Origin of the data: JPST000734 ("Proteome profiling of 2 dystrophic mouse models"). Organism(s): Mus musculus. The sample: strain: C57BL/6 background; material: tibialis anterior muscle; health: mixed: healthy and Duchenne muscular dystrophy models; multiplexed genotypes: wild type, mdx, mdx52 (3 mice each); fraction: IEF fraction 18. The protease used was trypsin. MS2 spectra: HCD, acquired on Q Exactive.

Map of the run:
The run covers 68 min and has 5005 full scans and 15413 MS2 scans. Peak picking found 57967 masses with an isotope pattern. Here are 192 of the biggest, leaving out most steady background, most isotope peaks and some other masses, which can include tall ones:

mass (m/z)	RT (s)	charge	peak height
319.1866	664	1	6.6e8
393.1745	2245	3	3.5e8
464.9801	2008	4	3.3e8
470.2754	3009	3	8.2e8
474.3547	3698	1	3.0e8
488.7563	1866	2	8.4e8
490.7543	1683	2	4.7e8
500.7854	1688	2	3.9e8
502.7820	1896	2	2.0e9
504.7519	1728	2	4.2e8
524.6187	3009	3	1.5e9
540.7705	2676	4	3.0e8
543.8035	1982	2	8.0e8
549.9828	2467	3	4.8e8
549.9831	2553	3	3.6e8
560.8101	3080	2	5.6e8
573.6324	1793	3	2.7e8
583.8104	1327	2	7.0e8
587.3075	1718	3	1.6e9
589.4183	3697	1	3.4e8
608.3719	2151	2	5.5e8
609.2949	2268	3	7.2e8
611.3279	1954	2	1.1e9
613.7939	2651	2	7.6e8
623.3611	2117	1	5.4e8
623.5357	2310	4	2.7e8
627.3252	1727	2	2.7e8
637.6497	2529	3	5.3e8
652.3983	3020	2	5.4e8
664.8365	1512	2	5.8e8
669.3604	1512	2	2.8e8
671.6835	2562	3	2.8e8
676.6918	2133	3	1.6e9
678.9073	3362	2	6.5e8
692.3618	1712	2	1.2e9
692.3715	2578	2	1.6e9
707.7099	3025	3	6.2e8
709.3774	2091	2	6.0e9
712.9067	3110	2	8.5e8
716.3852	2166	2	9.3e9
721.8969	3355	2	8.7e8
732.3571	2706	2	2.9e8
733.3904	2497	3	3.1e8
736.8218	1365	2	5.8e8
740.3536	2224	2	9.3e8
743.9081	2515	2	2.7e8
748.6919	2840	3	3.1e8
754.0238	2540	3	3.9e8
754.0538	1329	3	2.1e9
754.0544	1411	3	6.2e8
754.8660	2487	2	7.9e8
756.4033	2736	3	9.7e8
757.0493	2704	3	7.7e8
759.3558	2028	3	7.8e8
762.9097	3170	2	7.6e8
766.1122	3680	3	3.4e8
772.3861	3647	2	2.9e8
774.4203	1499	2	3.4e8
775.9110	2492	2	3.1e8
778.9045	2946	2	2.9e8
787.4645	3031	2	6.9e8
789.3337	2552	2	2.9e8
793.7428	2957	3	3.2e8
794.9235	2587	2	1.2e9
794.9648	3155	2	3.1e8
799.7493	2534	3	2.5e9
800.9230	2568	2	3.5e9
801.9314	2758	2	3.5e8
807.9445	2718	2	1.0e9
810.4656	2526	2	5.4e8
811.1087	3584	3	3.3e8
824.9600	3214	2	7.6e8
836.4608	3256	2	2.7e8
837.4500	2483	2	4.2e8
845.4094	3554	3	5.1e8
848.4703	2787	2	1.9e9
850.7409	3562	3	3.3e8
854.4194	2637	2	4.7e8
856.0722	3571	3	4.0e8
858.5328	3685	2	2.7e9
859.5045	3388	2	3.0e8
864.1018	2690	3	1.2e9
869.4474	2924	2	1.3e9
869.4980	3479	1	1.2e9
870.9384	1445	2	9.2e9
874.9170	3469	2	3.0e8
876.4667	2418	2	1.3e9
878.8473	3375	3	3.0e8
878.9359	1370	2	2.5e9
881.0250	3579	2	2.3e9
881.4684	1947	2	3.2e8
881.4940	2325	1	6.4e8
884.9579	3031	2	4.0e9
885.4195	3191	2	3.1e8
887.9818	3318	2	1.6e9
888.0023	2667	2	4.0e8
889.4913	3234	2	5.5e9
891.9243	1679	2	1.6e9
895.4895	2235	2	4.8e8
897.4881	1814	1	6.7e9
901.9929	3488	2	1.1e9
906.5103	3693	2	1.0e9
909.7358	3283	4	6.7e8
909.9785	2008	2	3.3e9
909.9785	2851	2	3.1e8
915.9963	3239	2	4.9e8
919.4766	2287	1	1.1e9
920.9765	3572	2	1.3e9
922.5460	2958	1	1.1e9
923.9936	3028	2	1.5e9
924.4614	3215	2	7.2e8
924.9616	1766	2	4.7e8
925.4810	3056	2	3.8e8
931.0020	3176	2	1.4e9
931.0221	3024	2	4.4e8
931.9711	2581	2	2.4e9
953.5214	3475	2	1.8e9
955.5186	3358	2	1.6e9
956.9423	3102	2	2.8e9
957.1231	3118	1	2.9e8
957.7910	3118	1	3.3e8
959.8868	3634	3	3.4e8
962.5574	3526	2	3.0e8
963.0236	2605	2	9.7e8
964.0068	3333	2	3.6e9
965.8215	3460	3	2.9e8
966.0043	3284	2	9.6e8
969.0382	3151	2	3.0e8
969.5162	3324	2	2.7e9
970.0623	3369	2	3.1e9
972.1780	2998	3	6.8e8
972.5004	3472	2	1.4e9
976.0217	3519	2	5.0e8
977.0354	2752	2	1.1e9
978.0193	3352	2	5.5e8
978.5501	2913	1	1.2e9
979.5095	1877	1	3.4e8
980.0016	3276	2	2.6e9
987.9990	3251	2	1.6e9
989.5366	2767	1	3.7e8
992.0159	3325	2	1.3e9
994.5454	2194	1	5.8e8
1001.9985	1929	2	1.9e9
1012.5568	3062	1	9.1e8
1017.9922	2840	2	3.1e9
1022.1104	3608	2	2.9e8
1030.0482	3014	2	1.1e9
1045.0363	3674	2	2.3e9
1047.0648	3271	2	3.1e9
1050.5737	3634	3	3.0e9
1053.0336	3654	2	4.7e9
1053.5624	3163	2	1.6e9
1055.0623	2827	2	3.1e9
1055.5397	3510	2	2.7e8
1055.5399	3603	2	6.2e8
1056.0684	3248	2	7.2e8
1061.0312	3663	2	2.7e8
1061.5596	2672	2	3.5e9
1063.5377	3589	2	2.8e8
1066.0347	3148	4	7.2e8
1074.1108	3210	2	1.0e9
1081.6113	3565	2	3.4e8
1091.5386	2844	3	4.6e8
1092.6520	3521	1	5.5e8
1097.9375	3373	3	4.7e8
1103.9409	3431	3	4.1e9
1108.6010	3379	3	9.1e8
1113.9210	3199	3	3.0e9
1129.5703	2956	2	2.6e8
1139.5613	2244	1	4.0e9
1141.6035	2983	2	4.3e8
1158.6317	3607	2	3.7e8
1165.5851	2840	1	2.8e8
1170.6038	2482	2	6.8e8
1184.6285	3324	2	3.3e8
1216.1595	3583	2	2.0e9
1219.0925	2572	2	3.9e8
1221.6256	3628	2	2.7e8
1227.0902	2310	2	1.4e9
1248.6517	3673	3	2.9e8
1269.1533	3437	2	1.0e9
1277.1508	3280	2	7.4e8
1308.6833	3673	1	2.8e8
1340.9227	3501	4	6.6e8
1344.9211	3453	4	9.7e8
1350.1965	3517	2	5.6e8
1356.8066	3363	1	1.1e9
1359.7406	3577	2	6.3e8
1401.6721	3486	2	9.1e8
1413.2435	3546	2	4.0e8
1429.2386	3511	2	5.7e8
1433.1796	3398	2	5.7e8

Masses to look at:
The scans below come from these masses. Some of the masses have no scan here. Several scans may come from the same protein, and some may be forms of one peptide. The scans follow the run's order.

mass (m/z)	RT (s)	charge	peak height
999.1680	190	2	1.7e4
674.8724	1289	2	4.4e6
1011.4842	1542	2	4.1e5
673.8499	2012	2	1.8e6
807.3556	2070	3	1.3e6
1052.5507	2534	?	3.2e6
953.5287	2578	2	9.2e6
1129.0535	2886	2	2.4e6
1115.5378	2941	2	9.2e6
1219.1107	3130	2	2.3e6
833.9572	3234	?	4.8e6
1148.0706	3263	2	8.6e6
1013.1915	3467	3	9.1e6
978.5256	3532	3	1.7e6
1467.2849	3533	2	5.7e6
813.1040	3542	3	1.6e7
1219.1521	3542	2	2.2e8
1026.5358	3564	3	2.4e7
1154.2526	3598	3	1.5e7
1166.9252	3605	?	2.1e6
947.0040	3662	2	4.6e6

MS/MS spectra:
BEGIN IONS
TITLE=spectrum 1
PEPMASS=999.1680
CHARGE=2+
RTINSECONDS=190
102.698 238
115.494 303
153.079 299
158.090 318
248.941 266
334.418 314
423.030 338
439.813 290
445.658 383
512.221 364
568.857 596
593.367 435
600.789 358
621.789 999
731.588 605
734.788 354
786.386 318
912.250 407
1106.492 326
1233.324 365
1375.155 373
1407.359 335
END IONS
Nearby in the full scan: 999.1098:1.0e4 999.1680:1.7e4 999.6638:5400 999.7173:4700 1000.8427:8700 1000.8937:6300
Candidates: not identified

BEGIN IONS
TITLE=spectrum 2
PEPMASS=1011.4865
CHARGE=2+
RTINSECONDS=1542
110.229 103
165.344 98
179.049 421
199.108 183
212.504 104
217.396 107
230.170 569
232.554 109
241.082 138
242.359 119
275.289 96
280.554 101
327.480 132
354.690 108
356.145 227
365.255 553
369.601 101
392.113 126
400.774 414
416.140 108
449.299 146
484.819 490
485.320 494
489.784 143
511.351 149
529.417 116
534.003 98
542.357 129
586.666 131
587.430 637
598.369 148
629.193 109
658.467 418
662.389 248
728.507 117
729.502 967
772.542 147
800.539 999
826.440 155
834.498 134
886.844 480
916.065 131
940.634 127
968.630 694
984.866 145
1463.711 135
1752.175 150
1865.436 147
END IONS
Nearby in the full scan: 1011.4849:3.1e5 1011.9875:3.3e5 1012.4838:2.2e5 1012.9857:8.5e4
Candidates: {"[+229.1629]-K[+229.1629]AAAPAPEEEM[+15.9949]DEC[+57.0215]": "secure, 99%"}
Source protein: Elongation factor 1-gamma (Eef1g, Q9D8N0)
Explained peaks: [(179.049, "y1"), (230.170, "whole tag"), (356.145, "internal-PEE"), (392.113, "internal-EM[+15.9949]D"), (587.430, "b1"), (658.467, "b2"), (662.389, "b9²⁺"), (729.502, "b3"), (772.542, "a4"), (800.539, "b4"), (940.634, "a6"), (968.630, "b6")]

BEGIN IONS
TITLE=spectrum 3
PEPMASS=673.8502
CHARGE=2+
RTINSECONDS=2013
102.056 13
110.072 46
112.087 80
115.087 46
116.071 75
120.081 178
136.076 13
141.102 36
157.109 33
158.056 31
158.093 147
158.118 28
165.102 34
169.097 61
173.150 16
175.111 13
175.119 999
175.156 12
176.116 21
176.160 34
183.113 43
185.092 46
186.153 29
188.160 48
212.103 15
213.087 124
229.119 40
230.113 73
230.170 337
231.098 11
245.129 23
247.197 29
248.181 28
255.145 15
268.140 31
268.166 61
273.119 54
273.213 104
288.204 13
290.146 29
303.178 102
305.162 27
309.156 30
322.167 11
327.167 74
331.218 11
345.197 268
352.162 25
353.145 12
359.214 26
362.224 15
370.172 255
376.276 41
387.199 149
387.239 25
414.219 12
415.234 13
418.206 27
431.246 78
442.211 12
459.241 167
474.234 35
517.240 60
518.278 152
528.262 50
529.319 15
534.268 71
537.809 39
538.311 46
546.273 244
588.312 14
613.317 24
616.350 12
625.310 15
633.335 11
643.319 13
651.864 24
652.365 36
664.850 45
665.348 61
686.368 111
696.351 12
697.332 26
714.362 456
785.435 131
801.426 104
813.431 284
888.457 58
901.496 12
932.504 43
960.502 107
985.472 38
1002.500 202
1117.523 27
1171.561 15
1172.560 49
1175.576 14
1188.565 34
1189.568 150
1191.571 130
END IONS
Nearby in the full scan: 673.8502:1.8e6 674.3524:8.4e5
Candidates: {"[+229.1629]-DNSPAVFPDR": "secure, 99%"}
Source protein: RNA polymerase II subunit A C-terminal domain phosphatase (Ctdp1, Q7TSG2)
Explained peaks: [(112.087, "Imm-R-NH3"), (120.081, "Imm-F"), (141.102, "internal-PA-CO"), (157.109, "y1-H2O"), (158.093, "y1-NH3"), (169.097, "internal-PA"), (175.119, "y1"), (185.092, "internal-SP"), (213.087, "internal-PD"), (230.170, "whole tag"), (245.129, "internal-FP"), (268.166, "internal-PAV"), (273.119, "y2-NH3"), (290.146, "y2"), (345.197, "b1"), (370.172, "y3-NH3"), (387.199, "y3"), (415.234, "internal-PAVF"), (431.246, "a2"), (442.211, "b2-NH3"), (459.241, "b2"), (517.240, "y4-NH3"), (518.278, "a3"), (528.262, "b3-H2O"), (534.268, "y4"), (546.273, "b3"), (625.310, "b4-H2O"), (633.335, "y5"), (643.319, "b4"), (664.850, "precursor-H2O²⁺"), (665.348, "precursor-H2O²⁺ iso1"), (686.368, "y6-H2O"), (696.351, "b5-H2O"), (697.332, "b5-NH3"), (714.362, "b5"), (785.435, "a6"), (801.426, "y7"), (813.431, "b6"), (888.457, "y8"), (932.504, "a7"), (960.502, "b7"), (985.472, "y9-NH3"), (1002.500, "y9")]

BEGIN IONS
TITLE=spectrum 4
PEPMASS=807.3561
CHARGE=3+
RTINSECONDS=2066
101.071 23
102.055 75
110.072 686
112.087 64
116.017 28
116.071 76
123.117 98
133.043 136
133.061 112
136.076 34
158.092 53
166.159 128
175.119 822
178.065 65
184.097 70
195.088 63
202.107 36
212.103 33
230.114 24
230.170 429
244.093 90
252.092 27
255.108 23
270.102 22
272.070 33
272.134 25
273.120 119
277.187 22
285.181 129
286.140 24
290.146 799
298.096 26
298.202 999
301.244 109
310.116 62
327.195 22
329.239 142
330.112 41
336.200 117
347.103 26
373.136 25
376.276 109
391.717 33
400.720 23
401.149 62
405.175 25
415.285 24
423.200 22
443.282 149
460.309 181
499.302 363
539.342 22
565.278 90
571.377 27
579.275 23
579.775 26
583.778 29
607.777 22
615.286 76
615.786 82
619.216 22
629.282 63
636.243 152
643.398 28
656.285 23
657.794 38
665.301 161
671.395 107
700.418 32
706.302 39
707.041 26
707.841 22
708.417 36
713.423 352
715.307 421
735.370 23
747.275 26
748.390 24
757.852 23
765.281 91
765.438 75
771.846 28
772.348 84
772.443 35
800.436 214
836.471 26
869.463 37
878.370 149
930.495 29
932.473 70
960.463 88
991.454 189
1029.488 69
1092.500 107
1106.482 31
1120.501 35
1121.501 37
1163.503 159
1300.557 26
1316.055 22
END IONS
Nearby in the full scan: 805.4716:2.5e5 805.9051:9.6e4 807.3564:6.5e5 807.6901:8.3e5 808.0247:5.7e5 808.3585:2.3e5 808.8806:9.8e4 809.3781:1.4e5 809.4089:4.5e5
Candidates: {"[+229.1629]-VNK[+100.0160]EC[+57.0215]C[+57.0215]HGDLLEC[+57.0215]ADDR": "probable, 90%"}
Source protein: Albumin (Alb, P07724)
Explained peaks: [(102.055, "Imm-E"), (110.072, "Imm-H"), (112.087, "Imm-R-NH3"), (133.043, "Imm-C(cam)"), (158.092, "y1-NH3"), (175.119, "y1"), (195.088, "internal-HG"), (230.170, "whole tag"), (270.102, "internal-C[+57.0215]H-CO"), (272.134, "y2-H2O"), (273.120, "y2-NH3"), (286.140, "internal-GDL"), (290.146, "y2"), (298.096, "internal-C[+57.0215]H"), (301.244, "a1"), (310.116, "internal-HGD"), (327.195, "b3-H2O²⁺"), (329.239, "b1"), (336.200, "b3²⁺"), (347.103, "internal-C[+57.0215]AD"), (391.717, "b4-H2O²⁺"), (400.720, "b4²⁺"), (405.175, "y3"), (415.285, "a2"), (423.200, "internal-HGDL"), (443.282, "b2"), (619.216, "y5-NH3"), (629.282, "b7²⁺"), (636.243, "y5"), (643.398, "a3"), (657.794, "b8²⁺"), (671.395, "b3"), (706.302, "b9-H2O²⁺"), (715.307, "b9²⁺"), (747.275, "y6-H2O"), (765.281, "y6"), (771.846, "b10²⁺"), (772.443, "a4"), (800.436, "b4"), (878.370, "y7"), (932.473, "a5"), (960.463, "b5"), (991.454, "y8"), (1092.500, "a6"), (1106.482, "y9"), (1120.501, "b6"), (1121.501, "b6 iso1"), (1163.503, "y10"), (1300.557, "y11")]

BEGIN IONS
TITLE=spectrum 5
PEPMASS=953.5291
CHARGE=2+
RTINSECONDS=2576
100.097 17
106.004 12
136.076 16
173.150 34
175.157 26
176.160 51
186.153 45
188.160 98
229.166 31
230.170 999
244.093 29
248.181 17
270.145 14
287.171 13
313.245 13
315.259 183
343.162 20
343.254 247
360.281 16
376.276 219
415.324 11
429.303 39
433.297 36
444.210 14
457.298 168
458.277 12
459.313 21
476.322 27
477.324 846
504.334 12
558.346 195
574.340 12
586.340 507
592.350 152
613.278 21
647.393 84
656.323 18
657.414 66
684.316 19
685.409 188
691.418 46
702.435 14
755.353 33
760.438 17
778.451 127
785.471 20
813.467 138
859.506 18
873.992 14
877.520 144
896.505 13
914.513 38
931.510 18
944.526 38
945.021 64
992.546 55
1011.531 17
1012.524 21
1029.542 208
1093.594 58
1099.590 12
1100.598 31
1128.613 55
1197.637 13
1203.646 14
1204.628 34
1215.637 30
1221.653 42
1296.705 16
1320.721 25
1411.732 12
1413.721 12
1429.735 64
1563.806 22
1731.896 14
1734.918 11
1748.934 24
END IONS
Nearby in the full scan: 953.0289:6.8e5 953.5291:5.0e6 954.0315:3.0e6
Candidates: {"[+229.1629]-INEVQTDVSVDTK[+229.1629]": "secure, 99%"}
Source protein: Twinfilin-1 (Twf1, Q91YR1)
Explained peaks: [(230.170, "whole tag"), (244.093, "internal-NE"), (315.259, "a1"), (343.162, "internal-NEV"), (343.254, "b1"), (376.276, "y1"), (429.303, "a2"), (444.210, "internal-VQTD"), (457.298, "b2"), (459.313, "y2-H2O"), (477.324, "y2"), (558.346, "a3"), (574.340, "y3-H2O"), (586.340, "b3"), (592.350, "y3"), (657.414, "a4"), (685.409, "b4"), (691.418, "y4"), (760.438, "y5-H2O"), (778.451, "y5"), (785.471, "a5"), (813.467, "b5"), (859.506, "y6-H2O"), (877.520, "y6"), (896.505, "b6-H2O"), (914.513, "b6"), (944.526, "precursor-H2O²⁺"), (945.021, "precursor-NH3²⁺"), (992.546, "y7"), (1011.531, "b7-H2O"), (1012.524, "b7-NH3"), (1029.542, "b7"), (1093.594, "y8"), (1128.613, "b8"), (1197.637, "b9-H2O"), (1203.646, "y9-H2O"), (1204.628, "y9-NH3"), (1215.637, "b9"), (1221.653, "y9"), (1296.705, "b10-H2O"), (1320.721, "y10"), (1411.732, "b11-H2O"), (1429.735, "b11"), (1563.806, "y12")]

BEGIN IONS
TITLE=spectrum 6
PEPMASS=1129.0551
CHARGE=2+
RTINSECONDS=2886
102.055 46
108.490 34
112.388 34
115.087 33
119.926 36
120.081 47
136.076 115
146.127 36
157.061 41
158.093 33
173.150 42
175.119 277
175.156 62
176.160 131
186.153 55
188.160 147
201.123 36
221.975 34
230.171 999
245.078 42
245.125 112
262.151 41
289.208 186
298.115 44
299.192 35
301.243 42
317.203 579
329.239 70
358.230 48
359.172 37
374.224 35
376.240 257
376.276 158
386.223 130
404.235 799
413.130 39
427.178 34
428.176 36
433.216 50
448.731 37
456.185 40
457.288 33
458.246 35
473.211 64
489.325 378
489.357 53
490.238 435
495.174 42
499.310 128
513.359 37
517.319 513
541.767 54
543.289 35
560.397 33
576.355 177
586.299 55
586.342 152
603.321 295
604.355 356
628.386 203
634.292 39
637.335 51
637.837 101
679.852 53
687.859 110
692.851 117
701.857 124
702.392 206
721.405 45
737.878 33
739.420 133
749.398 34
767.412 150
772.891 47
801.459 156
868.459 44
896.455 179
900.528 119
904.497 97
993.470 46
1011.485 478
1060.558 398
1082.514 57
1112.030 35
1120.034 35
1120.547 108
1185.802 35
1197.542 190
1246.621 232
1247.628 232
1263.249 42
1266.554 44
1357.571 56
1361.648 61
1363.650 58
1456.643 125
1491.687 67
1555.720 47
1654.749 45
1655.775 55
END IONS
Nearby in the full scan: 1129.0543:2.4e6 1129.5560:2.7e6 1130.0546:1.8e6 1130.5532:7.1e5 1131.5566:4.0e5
Candidates: {"[+229.1629]-SSLSYEDADC[+57.0215]VVVIGGNSR": "secure, 99%"}
Source protein: Macrophage mannose receptor 1 (Mrc1, Q61830)
Explained peaks: [(102.055, "Imm-E"), (136.076, "Imm-Y"), (158.093, "y1-NH3"), (175.119, "y1"), (201.123, "internal-SL"), (230.171, "whole tag"), (245.078, "internal-ED"), (245.125, "y2-NH3"), (262.151, "y2"), (289.208, "a1"), (317.203, "b1"), (359.172, "internal-C[+57.0215]VV"), (376.240, "a2"), (386.223, "b2-H2O"), (404.235, "b2"), (433.216, "y4"), (458.246, "internal-C[+57.0215]VVV"), (473.211, "y5-NH3"), (489.325, "a3"), (490.238, "y5"), (495.174, "internal-SYED"), (499.310, "b3-H2O"), (517.319, "b3"), (576.355, "a4"), (586.299, "y6-NH3"), (586.342, "b4-H2O"), (603.321, "y6"), (604.355, "b4"), (702.392, "y7"), (739.420, "a5"), (749.398, "b5-H2O"), (767.412, "b5"), (801.459, "y8"), (868.459, "a6"), (896.455, "b6"), (900.528, "y9"), (993.470, "b7-H2O"), (1011.485, "b7"), (1060.558, "y10"), (1082.514, "b8"), (1120.547, "precursor-NH3²⁺"), (1197.542, "b9"), (1246.621, "y12"), (1247.628, "y12 iso1"), (1357.571, "b10"), (1361.648, "y13"), (1456.643, "b11"), (1555.720, "b12")]

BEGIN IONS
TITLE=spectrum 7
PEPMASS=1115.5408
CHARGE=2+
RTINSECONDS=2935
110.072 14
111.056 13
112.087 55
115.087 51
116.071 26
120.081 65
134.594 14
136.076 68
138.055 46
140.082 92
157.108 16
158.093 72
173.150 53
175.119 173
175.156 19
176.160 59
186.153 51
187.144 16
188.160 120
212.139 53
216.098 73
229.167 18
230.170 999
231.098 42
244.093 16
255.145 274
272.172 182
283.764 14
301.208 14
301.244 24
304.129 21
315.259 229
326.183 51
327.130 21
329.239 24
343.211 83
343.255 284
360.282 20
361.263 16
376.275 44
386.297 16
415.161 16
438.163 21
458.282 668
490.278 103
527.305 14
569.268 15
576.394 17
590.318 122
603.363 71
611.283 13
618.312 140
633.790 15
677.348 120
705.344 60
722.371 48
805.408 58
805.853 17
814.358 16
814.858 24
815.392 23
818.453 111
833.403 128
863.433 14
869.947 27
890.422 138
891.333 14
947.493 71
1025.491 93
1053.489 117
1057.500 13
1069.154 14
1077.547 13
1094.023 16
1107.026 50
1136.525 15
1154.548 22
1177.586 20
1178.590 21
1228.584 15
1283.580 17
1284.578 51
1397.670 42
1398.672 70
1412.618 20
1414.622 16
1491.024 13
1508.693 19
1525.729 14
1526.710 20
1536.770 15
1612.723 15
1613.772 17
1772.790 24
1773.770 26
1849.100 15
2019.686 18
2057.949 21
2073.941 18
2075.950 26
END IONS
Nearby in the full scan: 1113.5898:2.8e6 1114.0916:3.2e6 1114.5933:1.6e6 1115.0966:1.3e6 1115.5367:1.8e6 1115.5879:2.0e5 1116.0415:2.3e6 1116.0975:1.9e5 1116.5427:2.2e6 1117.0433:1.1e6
Candidates: {"[+229.1629]-LDC[+57.0215]SQGYTEENTIFAPR": "secure, 99%"}
Source protein: Protein PBDC1 (Pbdc1, Q9D0B6)
Explained peaks: [(112.087, "Imm-R-NH3"), (120.081, "Imm-F"), (136.076, "Imm-Y"), (157.108, "y1-H2O"), (158.093, "y1-NH3"), (175.119, "y1"), (216.098, "internal-SQ"), (230.170, "whole tag"), (231.098, "internal-TE"), (244.093, "internal-EN"), (255.145, "y2-NH3"), (272.172, "y2"), (315.259, "a1"), (326.183, "y3-NH3"), (343.211, "y3"), (343.255, "b1"), (458.282, "b2"), (490.278, "y4"), (590.318, "a3"), (603.363, "y5"), (618.312, "b3"), (677.348, "a4"), (705.344, "b4"), (805.408, "a5"), (815.392, "b5-H2O"), (818.453, "y7"), (833.403, "b5"), (890.422, "b6"), (947.493, "y8"), (1025.491, "a7"), (1053.489, "b7"), (1107.026, "precursor-NH3²⁺"), (1136.525, "b8-H2O"), (1177.586, "y10"), (1178.590, "y10 iso1"), (1283.580, "b9"), (1397.670, "y12"), (1398.672, "y12 iso1"), (1412.618, "b10"), (1508.693, "y13-NH3"), (1525.729, "y13"), (1772.790, "y15")]

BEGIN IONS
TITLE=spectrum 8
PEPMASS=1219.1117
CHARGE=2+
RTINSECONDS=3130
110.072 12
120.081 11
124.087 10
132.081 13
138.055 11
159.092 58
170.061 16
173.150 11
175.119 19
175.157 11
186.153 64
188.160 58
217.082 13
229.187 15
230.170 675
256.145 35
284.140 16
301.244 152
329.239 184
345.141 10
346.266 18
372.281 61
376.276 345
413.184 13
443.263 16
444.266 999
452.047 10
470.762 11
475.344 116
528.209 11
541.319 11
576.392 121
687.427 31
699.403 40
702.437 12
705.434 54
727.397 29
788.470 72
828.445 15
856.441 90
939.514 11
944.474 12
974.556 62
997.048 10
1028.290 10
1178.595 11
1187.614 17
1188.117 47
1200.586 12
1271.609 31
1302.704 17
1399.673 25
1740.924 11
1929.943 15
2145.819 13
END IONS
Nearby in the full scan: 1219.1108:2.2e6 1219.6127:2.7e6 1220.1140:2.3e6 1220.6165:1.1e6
Candidates: {"[+229.1629]-VDPWESEQAQWM[+15.9949]ETVK[+229.1629]": "secure, 98%"}
Source protein: Nicotinamide/nicotinic acid mononucleotide adenylyltransferase 3 (Nmnat3, Q99JR6)
Explained peaks: [(159.092, "Imm-W"), (217.082, "internal-ES"), (230.170, "whole tag"), (256.145, "internal-PW-CO"), (284.140, "internal-PW"), (301.244, "a1"), (329.239, "b1"), (345.141, "internal-SEQ"), (376.276, "y1"), (413.184, "internal-PWE"), (444.266, "b2"), (475.344, "y2"), (528.209, "internal-DPWE"), (541.319, "b3"), (576.392, "y3"), (687.427, "y4-H2O"), (699.403, "a4"), (705.434, "y4"), (727.397, "b4"), (788.470, "y5-CH4SO"), (828.445, "a5"), (856.441, "b5"), (974.556, "y6-CH4SO"), (1271.609, "b9"), (1399.673, "b10")]

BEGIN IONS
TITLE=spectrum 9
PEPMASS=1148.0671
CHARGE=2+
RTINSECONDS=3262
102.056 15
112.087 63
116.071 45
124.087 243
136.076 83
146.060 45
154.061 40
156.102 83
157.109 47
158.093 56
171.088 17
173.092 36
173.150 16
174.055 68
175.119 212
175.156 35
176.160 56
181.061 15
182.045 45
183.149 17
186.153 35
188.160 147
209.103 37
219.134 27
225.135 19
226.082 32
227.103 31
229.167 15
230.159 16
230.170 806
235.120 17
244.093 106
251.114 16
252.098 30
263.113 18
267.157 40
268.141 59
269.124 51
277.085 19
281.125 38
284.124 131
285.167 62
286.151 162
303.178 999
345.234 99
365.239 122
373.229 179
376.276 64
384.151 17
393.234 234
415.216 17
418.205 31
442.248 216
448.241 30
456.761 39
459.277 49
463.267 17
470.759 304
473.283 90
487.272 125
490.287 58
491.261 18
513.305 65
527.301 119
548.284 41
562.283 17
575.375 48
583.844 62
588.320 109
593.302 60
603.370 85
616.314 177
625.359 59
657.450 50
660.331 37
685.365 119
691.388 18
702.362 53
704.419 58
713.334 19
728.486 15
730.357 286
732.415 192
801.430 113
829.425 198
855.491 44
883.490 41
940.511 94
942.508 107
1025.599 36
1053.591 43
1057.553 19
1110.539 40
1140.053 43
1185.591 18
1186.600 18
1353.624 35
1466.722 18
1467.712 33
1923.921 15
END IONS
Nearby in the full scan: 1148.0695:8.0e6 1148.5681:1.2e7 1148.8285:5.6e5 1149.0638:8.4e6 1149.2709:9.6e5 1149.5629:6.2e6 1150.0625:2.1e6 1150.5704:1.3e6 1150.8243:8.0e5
Candidates: {"[+229.1629]-E[+14.0157]NENVINEYSSILEDQR": "probable, 90%"}
Source protein: Fibrinogen beta chain (Fgb, Q8K0E8)
Explained peaks: [(102.056, "Imm-E"), (112.087, "Imm-R-NH3"), (136.076, "Imm-Y"), (157.109, "y1-H2O"), (158.093, "y1-NH3"), (175.119, "y1"), (230.170, "whole tag"), (285.167, "y2-H2O"), (286.151, "y2-NH3"), (303.178, "y2"), (345.234, "a1"), (373.229, "b1"), (418.205, "y3"), (459.277, "a2"), (487.272, "b2"), (588.320, "a3"), (616.314, "b3"), (660.331, "y5"), (702.362, "a4"), (713.334, "b4-NH3"), (730.357, "b4"), (801.430, "a5"), (829.425, "b5"), (942.508, "b6"), (1110.539, "y9"), (1185.591, "b8"), (1186.600, "b8 iso1"), (1353.624, "y11"), (1466.722, "y12")]

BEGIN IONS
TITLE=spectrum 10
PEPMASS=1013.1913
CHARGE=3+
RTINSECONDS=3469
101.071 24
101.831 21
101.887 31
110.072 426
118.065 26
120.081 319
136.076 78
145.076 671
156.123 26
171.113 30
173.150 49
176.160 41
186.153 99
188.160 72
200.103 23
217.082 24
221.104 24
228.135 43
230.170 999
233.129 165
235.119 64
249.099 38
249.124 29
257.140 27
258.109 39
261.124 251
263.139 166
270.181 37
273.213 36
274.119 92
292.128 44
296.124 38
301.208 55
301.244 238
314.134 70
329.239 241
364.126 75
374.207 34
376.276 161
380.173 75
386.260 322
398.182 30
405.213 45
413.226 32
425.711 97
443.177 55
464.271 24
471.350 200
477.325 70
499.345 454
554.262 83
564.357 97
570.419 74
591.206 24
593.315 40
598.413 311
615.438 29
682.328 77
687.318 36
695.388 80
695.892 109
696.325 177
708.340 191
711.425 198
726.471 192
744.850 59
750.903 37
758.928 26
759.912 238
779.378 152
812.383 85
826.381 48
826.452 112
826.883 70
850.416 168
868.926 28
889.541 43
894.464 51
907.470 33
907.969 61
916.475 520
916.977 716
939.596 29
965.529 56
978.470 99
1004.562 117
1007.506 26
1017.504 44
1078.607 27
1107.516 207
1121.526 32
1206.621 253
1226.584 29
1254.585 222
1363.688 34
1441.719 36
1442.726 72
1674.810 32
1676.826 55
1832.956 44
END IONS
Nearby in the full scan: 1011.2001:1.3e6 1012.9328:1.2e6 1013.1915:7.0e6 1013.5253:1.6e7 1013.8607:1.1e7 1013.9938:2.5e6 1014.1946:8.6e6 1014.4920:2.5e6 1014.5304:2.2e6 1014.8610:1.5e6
Candidates: {"[+229.1629]-VGLVQYN[+0.9840]SDPTDEFFLRDFSTK[+229.1629]": "probable, 90%"}
Source protein: Collagen alpha-3(VI) chain (Col6a3, E9PWQ3)
Explained peaks: [(101.071, "Imm-Q"), (120.081, "Imm-F"), (136.076, "Imm-Y"), (230.170, "whole tag"), (270.181, "internal-GLV"), (296.124, "internal-DPT-H2O"), (301.244, "a1"), (314.134, "internal-DPT"), (329.239, "b1"), (376.276, "y1"), (386.260, "b2"), (405.213, "y5-NH3²⁺"), (443.177, "internal-PTDE"), (471.350, "a3"), (477.325, "y2"), (499.345, "b3"), (564.357, "y3"), (570.419, "a4"), (598.413, "b4"), (695.388, "y9²⁺"), (695.892, "y9²⁺ iso1"), (711.425, "y4"), (726.471, "b5"), (750.903, "y10-H2O²⁺"), (759.912, "y10²⁺"), (826.452, "y5"), (889.541, "b6"), (907.470, "y13-H2O²⁺"), (907.969, "y13-NH3²⁺"), (916.475, "y13²⁺"), (916.977, "y13²⁺ iso1"), (965.529, "y6-NH3"), (1004.562, "b7"), (1017.504, "y15²⁺"), (1078.607, "y7-NH3"), (1206.621, "b9")]

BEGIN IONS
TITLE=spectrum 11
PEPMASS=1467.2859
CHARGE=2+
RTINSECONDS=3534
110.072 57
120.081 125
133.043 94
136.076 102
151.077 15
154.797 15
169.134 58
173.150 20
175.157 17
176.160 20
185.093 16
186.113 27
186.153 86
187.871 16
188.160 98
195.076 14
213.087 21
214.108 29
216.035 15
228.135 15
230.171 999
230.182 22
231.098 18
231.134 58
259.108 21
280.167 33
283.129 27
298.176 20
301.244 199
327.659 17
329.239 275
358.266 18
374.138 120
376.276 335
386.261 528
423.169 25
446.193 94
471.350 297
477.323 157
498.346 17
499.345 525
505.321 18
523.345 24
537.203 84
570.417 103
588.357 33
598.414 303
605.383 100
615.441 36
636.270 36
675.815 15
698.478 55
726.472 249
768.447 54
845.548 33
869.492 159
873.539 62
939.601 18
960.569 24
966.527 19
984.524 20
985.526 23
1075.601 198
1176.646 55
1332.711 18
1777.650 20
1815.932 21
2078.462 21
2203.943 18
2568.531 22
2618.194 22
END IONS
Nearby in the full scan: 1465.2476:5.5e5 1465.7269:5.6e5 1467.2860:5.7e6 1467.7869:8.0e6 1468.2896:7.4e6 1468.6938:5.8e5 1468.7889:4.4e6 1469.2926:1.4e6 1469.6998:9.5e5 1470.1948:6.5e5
Candidates: {"[+229.1629]-VGLVQFSDTPVTEFSLDTYQTK[+229.1629]": "secure, 99%"}
Source protein: Collagen alpha-3(VI) chain (Col6a3, E9PWQ3)
Explained peaks: [(120.081, "Imm-F"), (136.076, "Imm-Y"), (213.087, "internal-TE-H2O"), (228.135, "internal-VQ"), (230.171, "whole tag"), (231.098, "internal-TE"), (280.167, "internal-TPV-H2O"), (298.176, "internal-TPV"), (301.244, "a1"), (329.239, "b1"), (358.266, "a2"), (376.276, "y1"), (386.261, "b2"), (471.350, "a3"), (477.323, "y2"), (499.345, "b3"), (570.417, "a4"), (588.357, "y3-NH3"), (598.414, "b4"), (605.383, "y3"), (698.478, "a5"), (726.472, "b5"), (768.447, "y4"), (845.548, "a6"), (869.492, "y5"), (873.539, "b6"), (960.569, "b7"), (984.524, "y6"), (985.526, "y6 iso1"), (1075.601, "b8"), (1176.646, "b9")]

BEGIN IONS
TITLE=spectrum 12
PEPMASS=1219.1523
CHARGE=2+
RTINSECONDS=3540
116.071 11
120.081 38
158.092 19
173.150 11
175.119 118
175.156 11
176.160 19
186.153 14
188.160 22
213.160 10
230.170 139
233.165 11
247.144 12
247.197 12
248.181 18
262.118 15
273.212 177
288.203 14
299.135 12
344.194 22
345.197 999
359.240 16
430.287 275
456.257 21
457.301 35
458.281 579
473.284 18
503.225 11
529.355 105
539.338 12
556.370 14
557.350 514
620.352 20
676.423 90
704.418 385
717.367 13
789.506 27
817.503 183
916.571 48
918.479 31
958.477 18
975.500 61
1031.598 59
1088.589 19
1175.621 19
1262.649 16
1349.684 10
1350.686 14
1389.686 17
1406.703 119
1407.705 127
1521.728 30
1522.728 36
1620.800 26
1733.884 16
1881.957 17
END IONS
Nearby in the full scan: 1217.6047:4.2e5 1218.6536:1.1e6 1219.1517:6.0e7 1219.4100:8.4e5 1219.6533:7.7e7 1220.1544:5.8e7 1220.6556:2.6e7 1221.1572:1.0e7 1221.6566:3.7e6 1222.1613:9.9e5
Candidates: {"[+229.1629]-DIVFLVDGSSSLGPSNFNAIR": "secure, 99%"}
Source protein: Collagen alpha-3(VI) chain (Col6a3, E9PWQ3)
Explained peaks: [(120.081, "Imm-F"), (158.092, "y1-NH3"), (175.119, "y1"), (213.160, "internal-IV"), (230.170, "whole tag"), (247.144, "internal-VF"), (262.118, "internal-NF"), (288.203, "y2"), (299.135, "internal-PSN"), (345.197, "b1"), (359.240, "y3"), (430.287, "a2"), (456.257, "y4-NH3"), (458.281, "b2"), (473.284, "y4"), (529.355, "a3"), (539.338, "b3-H2O"), (557.350, "b3"), (620.352, "y5"), (676.423, "a4"), (704.418, "b4"), (717.367, "y6-NH3"), (789.506, "a5"), (817.503, "b5"), (916.571, "b6"), (918.479, "y8"), (958.477, "y9-NH3"), (975.500, "y9"), (1031.598, "b7"), (1088.589, "y10"), (1175.621, "y11"), (1262.649, "y12"), (1349.684, "y13"), (1350.686, "y13 iso1"), (1389.686, "y14-NH3"), (1406.703, "y14"), (1407.705, "y14 iso1"), (1521.728, "y15"), (1522.728, "y15 iso1"), (1620.800, "y16"), (1733.884, "y17")]

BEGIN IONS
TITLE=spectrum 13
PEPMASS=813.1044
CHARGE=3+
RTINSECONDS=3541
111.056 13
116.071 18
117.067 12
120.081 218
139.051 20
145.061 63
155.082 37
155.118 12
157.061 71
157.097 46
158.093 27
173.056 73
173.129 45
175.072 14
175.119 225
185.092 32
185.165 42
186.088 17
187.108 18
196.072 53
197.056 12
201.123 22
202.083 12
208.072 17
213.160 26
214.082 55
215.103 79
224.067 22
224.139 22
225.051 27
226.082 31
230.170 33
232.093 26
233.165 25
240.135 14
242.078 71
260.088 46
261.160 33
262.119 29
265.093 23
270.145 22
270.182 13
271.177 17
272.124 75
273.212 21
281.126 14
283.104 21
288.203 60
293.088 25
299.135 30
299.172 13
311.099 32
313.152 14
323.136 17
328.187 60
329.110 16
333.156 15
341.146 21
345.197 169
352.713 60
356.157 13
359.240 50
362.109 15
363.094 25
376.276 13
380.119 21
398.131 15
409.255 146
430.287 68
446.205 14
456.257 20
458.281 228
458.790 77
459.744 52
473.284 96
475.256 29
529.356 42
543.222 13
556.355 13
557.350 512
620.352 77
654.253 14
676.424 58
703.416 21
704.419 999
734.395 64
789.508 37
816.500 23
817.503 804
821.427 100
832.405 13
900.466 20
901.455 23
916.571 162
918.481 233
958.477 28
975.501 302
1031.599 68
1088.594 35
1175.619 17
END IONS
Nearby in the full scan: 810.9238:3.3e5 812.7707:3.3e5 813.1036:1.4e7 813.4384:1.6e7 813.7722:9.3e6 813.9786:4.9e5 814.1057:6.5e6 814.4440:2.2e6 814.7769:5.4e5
The same neutral mass as scan 12, in a different charge state and at about the same time. Recurring here: that scan's y2, y3, y4, y5, y8, y9, y10 and y11.
Candidates: {"[+229.1629]-DIVFLVDGSSSLGPSNFNAIR": "secure, 99%"}
Source protein: Collagen alpha-3(VI) chain (Col6a3, E9PWQ3)
Explained peaks: [(117.067, "internal-GS-CO"), (120.081, "Imm-F"), (145.061, "internal-GS"), (155.082, "internal-GP"), (157.061, "internal-SS-H2O"), (157.097, "internal-PS-CO"), (158.093, "y1-NH3"), (173.056, "internal-DG"), (173.129, "internal-SL-CO"), (175.072, "internal-SS"), (175.119, "y1"), (185.092, "internal-PS"), (185.165, "internal-IV-CO"), (186.088, "internal-NA"), (187.108, "internal-VD-CO"), (201.123, "internal-SL"), (202.083, "internal-SN"), (213.160, "internal-IV"), (214.082, "internal-GSS-H2O"), (215.103, "internal-VD"), (230.170, "whole tag"), (232.093, "internal-GSS"), (233.165, "internal-FL-CO"), (242.078, "internal-DGS-H2O"), (260.088, "internal-DGS"), (261.160, "internal-FL"), (262.119, "internal-NF"), (271.177, "y2-NH3"), (272.124, "internal-VDG"), (281.126, "internal-PSN-H2O"), (288.203, "y2"), (299.135, "internal-PSN"), (299.172, "internal-NAI"), (328.187, "internal-LVD"), (333.156, "internal-FNA"), (345.197, "b1"), (356.157, "internal-GPSN"), (359.240, "y3"), (430.287, "a2"), (446.205, "internal-PSNF"), (456.257, "y4-NH3"), (458.281, "b2"), (459.744, "y8²⁺"), (473.284, "y4"), (475.256, "internal-FLVD"), (529.356, "a3"), (557.350, "b3"), (620.352, "y5"), (676.424, "a4"), (704.419, "b4"), (734.395, "y6"), (789.508, "a5"), (817.503, "b5"), (821.427, "y7"), (900.466, "y8-H2O"), (901.455, "y8-NH3"), (916.571, "b6"), (918.481, "y8"), (958.477, "y9-NH3"), (975.501, "y9"), (1031.599, "b7"), (1088.594, "y10"), (1175.619, "y11")]

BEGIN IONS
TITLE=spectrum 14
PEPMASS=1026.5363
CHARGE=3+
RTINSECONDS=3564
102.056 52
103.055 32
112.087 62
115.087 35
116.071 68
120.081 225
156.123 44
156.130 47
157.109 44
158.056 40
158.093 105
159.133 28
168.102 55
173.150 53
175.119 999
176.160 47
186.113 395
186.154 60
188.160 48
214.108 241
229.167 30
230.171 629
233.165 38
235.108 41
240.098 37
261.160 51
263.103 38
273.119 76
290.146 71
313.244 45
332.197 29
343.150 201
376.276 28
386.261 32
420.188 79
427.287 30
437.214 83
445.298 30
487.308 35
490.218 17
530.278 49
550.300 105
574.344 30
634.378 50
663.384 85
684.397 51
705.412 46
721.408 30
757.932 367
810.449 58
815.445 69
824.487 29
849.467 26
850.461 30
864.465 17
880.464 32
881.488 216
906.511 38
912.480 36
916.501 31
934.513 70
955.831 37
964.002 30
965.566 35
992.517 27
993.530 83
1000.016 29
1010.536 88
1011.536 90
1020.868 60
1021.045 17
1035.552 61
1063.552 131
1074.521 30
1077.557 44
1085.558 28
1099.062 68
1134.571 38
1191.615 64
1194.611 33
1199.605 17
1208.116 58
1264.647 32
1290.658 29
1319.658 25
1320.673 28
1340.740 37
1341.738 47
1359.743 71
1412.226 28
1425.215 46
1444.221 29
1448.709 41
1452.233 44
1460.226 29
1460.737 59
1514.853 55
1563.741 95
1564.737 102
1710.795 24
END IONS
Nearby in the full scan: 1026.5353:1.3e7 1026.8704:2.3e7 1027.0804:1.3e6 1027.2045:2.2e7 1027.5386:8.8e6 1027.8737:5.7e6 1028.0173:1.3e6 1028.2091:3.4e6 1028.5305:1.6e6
Candidates: {"[+229.1629]-IEFSK[+100.0160]EQQEDFK[+229.1629]EAFLLFDR": "probable, 85%"}
Source protein: Myosin light chain 1/3, skeletal muscle isoform (Myl1, P05977)
Explained peaks: [(102.056, "Imm-E"), (112.087, "Imm-R-NH3"), (120.081, "Imm-F"), (157.109, "y1-H2O"), (158.093, "y1-NH3"), (175.119, "y1"), (230.171, "whole tag"), (233.165, "internal-FL-CO"), (235.108, "internal-FS"), (261.160, "internal-FL"), (263.103, "internal-DF"), (273.119, "y2-NH3"), (290.146, "y2"), (332.197, "y5²⁺"), (420.188, "y3-NH3"), (437.214, "y3"), (487.308, "internal-K[+229.1629]E"), (550.300, "y4"), (634.378, "internal-FK[+229.1629]E"), (663.384, "y5"), (684.397, "y9²⁺"), (705.412, "internal-FK[+229.1629]EA"), (757.932, "y10²⁺"), (810.449, "y6"), (815.445, "y11²⁺"), (864.465, "y7-NH3"), (881.488, "y7"), (906.511, "a5"), (916.501, "b5-H2O"), (934.513, "b5"), (992.517, "y8-H2O"), (1010.536, "y8"), (1011.536, "y8 iso1"), (1020.868, "precursor-NH3³⁺"), (1035.552, "a6"), (1063.552, "b6"), (1099.062, "b13²⁺"), (1134.571, "b14²⁺"), (1191.615, "b7"), (1199.605, "b15-NH3²⁺"), (1208.116, "b15²⁺"), (1264.647, "b16²⁺"), (1319.658, "b8"), (1320.673, "b8 iso1"), (1448.709, "b9"), (1452.233, "b19²⁺"), (1514.853, "y10"), (1563.741, "b10"), (1564.737, "b10 iso1"), (1710.795, "b11")]

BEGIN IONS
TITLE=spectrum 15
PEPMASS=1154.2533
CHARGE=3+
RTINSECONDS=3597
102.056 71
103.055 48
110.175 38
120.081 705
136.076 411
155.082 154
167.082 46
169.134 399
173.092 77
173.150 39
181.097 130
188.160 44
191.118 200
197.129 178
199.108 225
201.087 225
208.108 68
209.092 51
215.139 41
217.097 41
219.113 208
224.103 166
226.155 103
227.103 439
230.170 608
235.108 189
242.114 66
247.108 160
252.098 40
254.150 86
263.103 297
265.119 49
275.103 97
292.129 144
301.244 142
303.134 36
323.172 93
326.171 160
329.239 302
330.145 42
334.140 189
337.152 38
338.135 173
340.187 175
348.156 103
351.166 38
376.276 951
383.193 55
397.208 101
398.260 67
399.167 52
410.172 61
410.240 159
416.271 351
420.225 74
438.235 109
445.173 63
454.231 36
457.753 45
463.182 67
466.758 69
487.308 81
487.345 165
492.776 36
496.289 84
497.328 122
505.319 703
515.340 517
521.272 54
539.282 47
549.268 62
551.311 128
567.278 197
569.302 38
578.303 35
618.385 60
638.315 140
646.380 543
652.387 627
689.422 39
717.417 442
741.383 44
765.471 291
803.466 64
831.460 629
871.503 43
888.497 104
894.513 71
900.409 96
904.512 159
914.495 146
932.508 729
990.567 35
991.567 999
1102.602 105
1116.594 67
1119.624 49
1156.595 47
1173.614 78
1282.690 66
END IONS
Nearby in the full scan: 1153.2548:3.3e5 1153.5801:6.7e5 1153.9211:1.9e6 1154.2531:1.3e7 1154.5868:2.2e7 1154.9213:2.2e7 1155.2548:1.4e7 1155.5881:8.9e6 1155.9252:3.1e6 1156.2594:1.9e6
Candidates: {"[+229.1629]-VSVMANTPSGPVEAFDFAEYQPELFEK[+229.1629]": "secure, 99%"}
Source protein: Collagen alpha-3(VI) chain (Col6a3, E9PWQ3)
Explained peaks: [(102.056, "Imm-E"), (120.081, "Imm-F"), (136.076, "Imm-Y"), (155.082, "internal-GP"), (169.134, "internal-PV-CO"), (173.092, "internal-EA-CO"), (181.097, "internal-TP-H2O"), (191.118, "internal-AF-CO"), (197.129, "internal-PV"), (199.108, "internal-TP"), (201.087, "internal-EA"), (209.092, "internal-PE-H2O"), (219.113, "internal-AF"), (224.103, "internal-PSG-H2O"), (227.103, "internal-PE"), (230.170, "whole tag"), (235.108, "internal-FD-CO"), (242.114, "internal-PSG"), (254.150, "internal-GPV"), (263.103, "internal-FD"), (292.129, "internal-YQ"), (301.244, "a1"), (326.171, "internal-PVE"), (329.239, "b1"), (330.145, "internal-EAF-H2O"), (334.140, "internal-AFD"), (340.187, "internal-PEL"), (348.156, "internal-EAF"), (376.276, "y1"), (383.193, "internal-GPVE"), (397.208, "internal-PVEA"), (398.260, "b2-H2O"), (410.172, "internal-FDF"), (416.271, "b2"), (438.235, "internal-PSGPV"), (463.182, "internal-EAFD"), (487.308, "y2-H2O"), (487.345, "a3"), (496.289, "y6²⁺"), (497.328, "b3-H2O"), (505.319, "y2"), (515.340, "b3"), (551.311, "y7-H2O²⁺"), (567.278, "internal-PSGPVE"), (618.385, "a4"), (646.380, "b4"), (652.387, "y3"), (689.422, "a5"), (717.417, "b5"), (765.471, "y4"), (803.466, "a6"), (831.460, "b6"), (894.513, "y5"), (904.512, "a7"), (914.495, "b7-H2O"), (932.508, "b7"), (991.567, "y6"), (1102.602, "y7-NH3"), (1116.594, "b9"), (1119.624, "y7"), (1156.595, "b10-NH3"), (1173.614, "b10"), (1282.690, "y8")]

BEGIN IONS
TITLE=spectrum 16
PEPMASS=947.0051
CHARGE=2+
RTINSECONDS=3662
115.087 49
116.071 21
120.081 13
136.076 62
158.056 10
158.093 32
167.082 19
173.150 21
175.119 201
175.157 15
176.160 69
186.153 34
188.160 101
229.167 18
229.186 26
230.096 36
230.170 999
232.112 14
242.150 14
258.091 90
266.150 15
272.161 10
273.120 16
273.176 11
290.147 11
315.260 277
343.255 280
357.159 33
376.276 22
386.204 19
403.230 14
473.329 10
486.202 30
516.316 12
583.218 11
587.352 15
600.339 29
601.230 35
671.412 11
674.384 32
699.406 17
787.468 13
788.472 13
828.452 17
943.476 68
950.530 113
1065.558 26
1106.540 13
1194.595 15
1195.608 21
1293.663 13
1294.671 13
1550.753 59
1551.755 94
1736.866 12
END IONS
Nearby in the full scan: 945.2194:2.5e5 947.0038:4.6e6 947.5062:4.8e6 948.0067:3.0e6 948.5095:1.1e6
Candidates: {"[+229.1629]-LPC[+57.0215]VEDYLSAILN[+0.9840]R": "secure, 99%"}
Source protein: Albumin (Alb, P07724)
Explained peaks: [(136.076, "Imm-Y"), (158.093, "y1-NH3"), (175.119, "y1"), (230.096, "internal-PC[+57.0215]-CO"), (230.170, "whole tag"), (258.091, "internal-PC[+57.0215]"), (272.161, "internal-LSA"), (273.120, "y2-NH3"), (290.147, "y2"), (315.260, "a1"), (343.255, "b1"), (357.159, "internal-PC[+57.0215]V"), (386.204, "y3-NH3"), (403.230, "y3"), (486.202, "internal-PC[+57.0215]VE"), (516.316, "y4"), (587.352, "y5"), (600.339, "b3"), (601.230, "internal-PC[+57.0215]VED"), (671.412, "a4"), (674.384, "y6"), (699.406, "b4"), (787.468, "y7"), (828.452, "b5"), (943.476, "b6"), (950.530, "y8"), (1065.558, "y9"), (1106.540, "b7"), (1194.595, "y10"), (1195.608, "y10 iso1"), (1293.663, "y11"), (1294.671, "y11 iso1"), (1550.753, "y13"), (1551.755, "y13 iso1")]

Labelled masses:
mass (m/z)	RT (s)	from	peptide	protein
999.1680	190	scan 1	unassigned	-
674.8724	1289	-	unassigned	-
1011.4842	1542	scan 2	[+229.1629]-K[+229.1629]AAAPAPEEEM[+15.9949]DEC[+57.0215]	Eef1g
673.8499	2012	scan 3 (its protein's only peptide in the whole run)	[+229.1629]-DNSPAVFPDR	Ctdp1 (rests on one peptide)
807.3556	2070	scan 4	[+229.1629]-VNK[+100.0160]EC[+57.0215]C[+57.0215]HGDLLEC[+57.0215]ADDR	Alb
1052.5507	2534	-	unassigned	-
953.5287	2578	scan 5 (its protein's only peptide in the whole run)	[+229.1629]-INEVQTDVSVDTK[+229.1629]	Twf1 (rests on one peptide)
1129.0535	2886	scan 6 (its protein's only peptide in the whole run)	[+229.1629]-SSLSYEDADC[+57.0215]VVVIGGNSR	Mrc1 (rests on one peptide)
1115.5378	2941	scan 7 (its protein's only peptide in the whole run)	[+229.1629]-LDC[+57.0215]SQGYTEENTIFAPR	Pbdc1 (rests on one peptide)
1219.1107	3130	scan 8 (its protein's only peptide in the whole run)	[+229.1629]-VDPWESEQAQWM[+15.9949]ETVK[+229.1629]	Nmnat3 (rests on one peptide)
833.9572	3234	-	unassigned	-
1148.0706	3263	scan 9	[+229.1629]-E[+14.0157]NENVINEYSSILEDQR	Fgb
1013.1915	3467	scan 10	[+229.1629]-VGLVQYN[+0.9840]SDPTDEFFLRDFSTK[+229.1629]	Col6a3
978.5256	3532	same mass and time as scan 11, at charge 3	[+229.1629]-VGLVQFSDTPVTEFSLDTYQTK[+229.1629]	Col6a3
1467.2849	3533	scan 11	[+229.1629]-VGLVQFSDTPVTEFSLDTYQTK[+229.1629]	Col6a3
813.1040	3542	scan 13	[+229.1629]-DIVFLVDGSSSLGPSNFNAIR	Col6a3
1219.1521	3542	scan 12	[+229.1629]-DIVFLVDGSSSLGPSNFNAIR	Col6a3
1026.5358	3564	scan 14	[+229.1629]-IEFSK[+100.0160]EQQEDFK[+229.1629]EAFLLFDR	Myl1
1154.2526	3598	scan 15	[+229.1629]-VSVMANTPSGPVEAFDFAEYQPELFEK[+229.1629]	Col6a3
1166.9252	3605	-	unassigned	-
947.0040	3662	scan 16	[+229.1629]-LPC[+57.0215]VEDYLSAILN[+0.9840]R	Alb

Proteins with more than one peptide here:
- Scans 4 and 16: 2 peptides of Albumin (Alb, P07724). These scans cover residues 265-281 and 470-483 of its 608 residues.
- Scans 10, 11, 12, 13 and 15: 4 peptides of Collagen alpha-3(VI) chain (Col6a3, E9PWQ3). These scans cover residues 444-464, 677-698, 1675-1696 and 1884-1910 of its 3284 residues.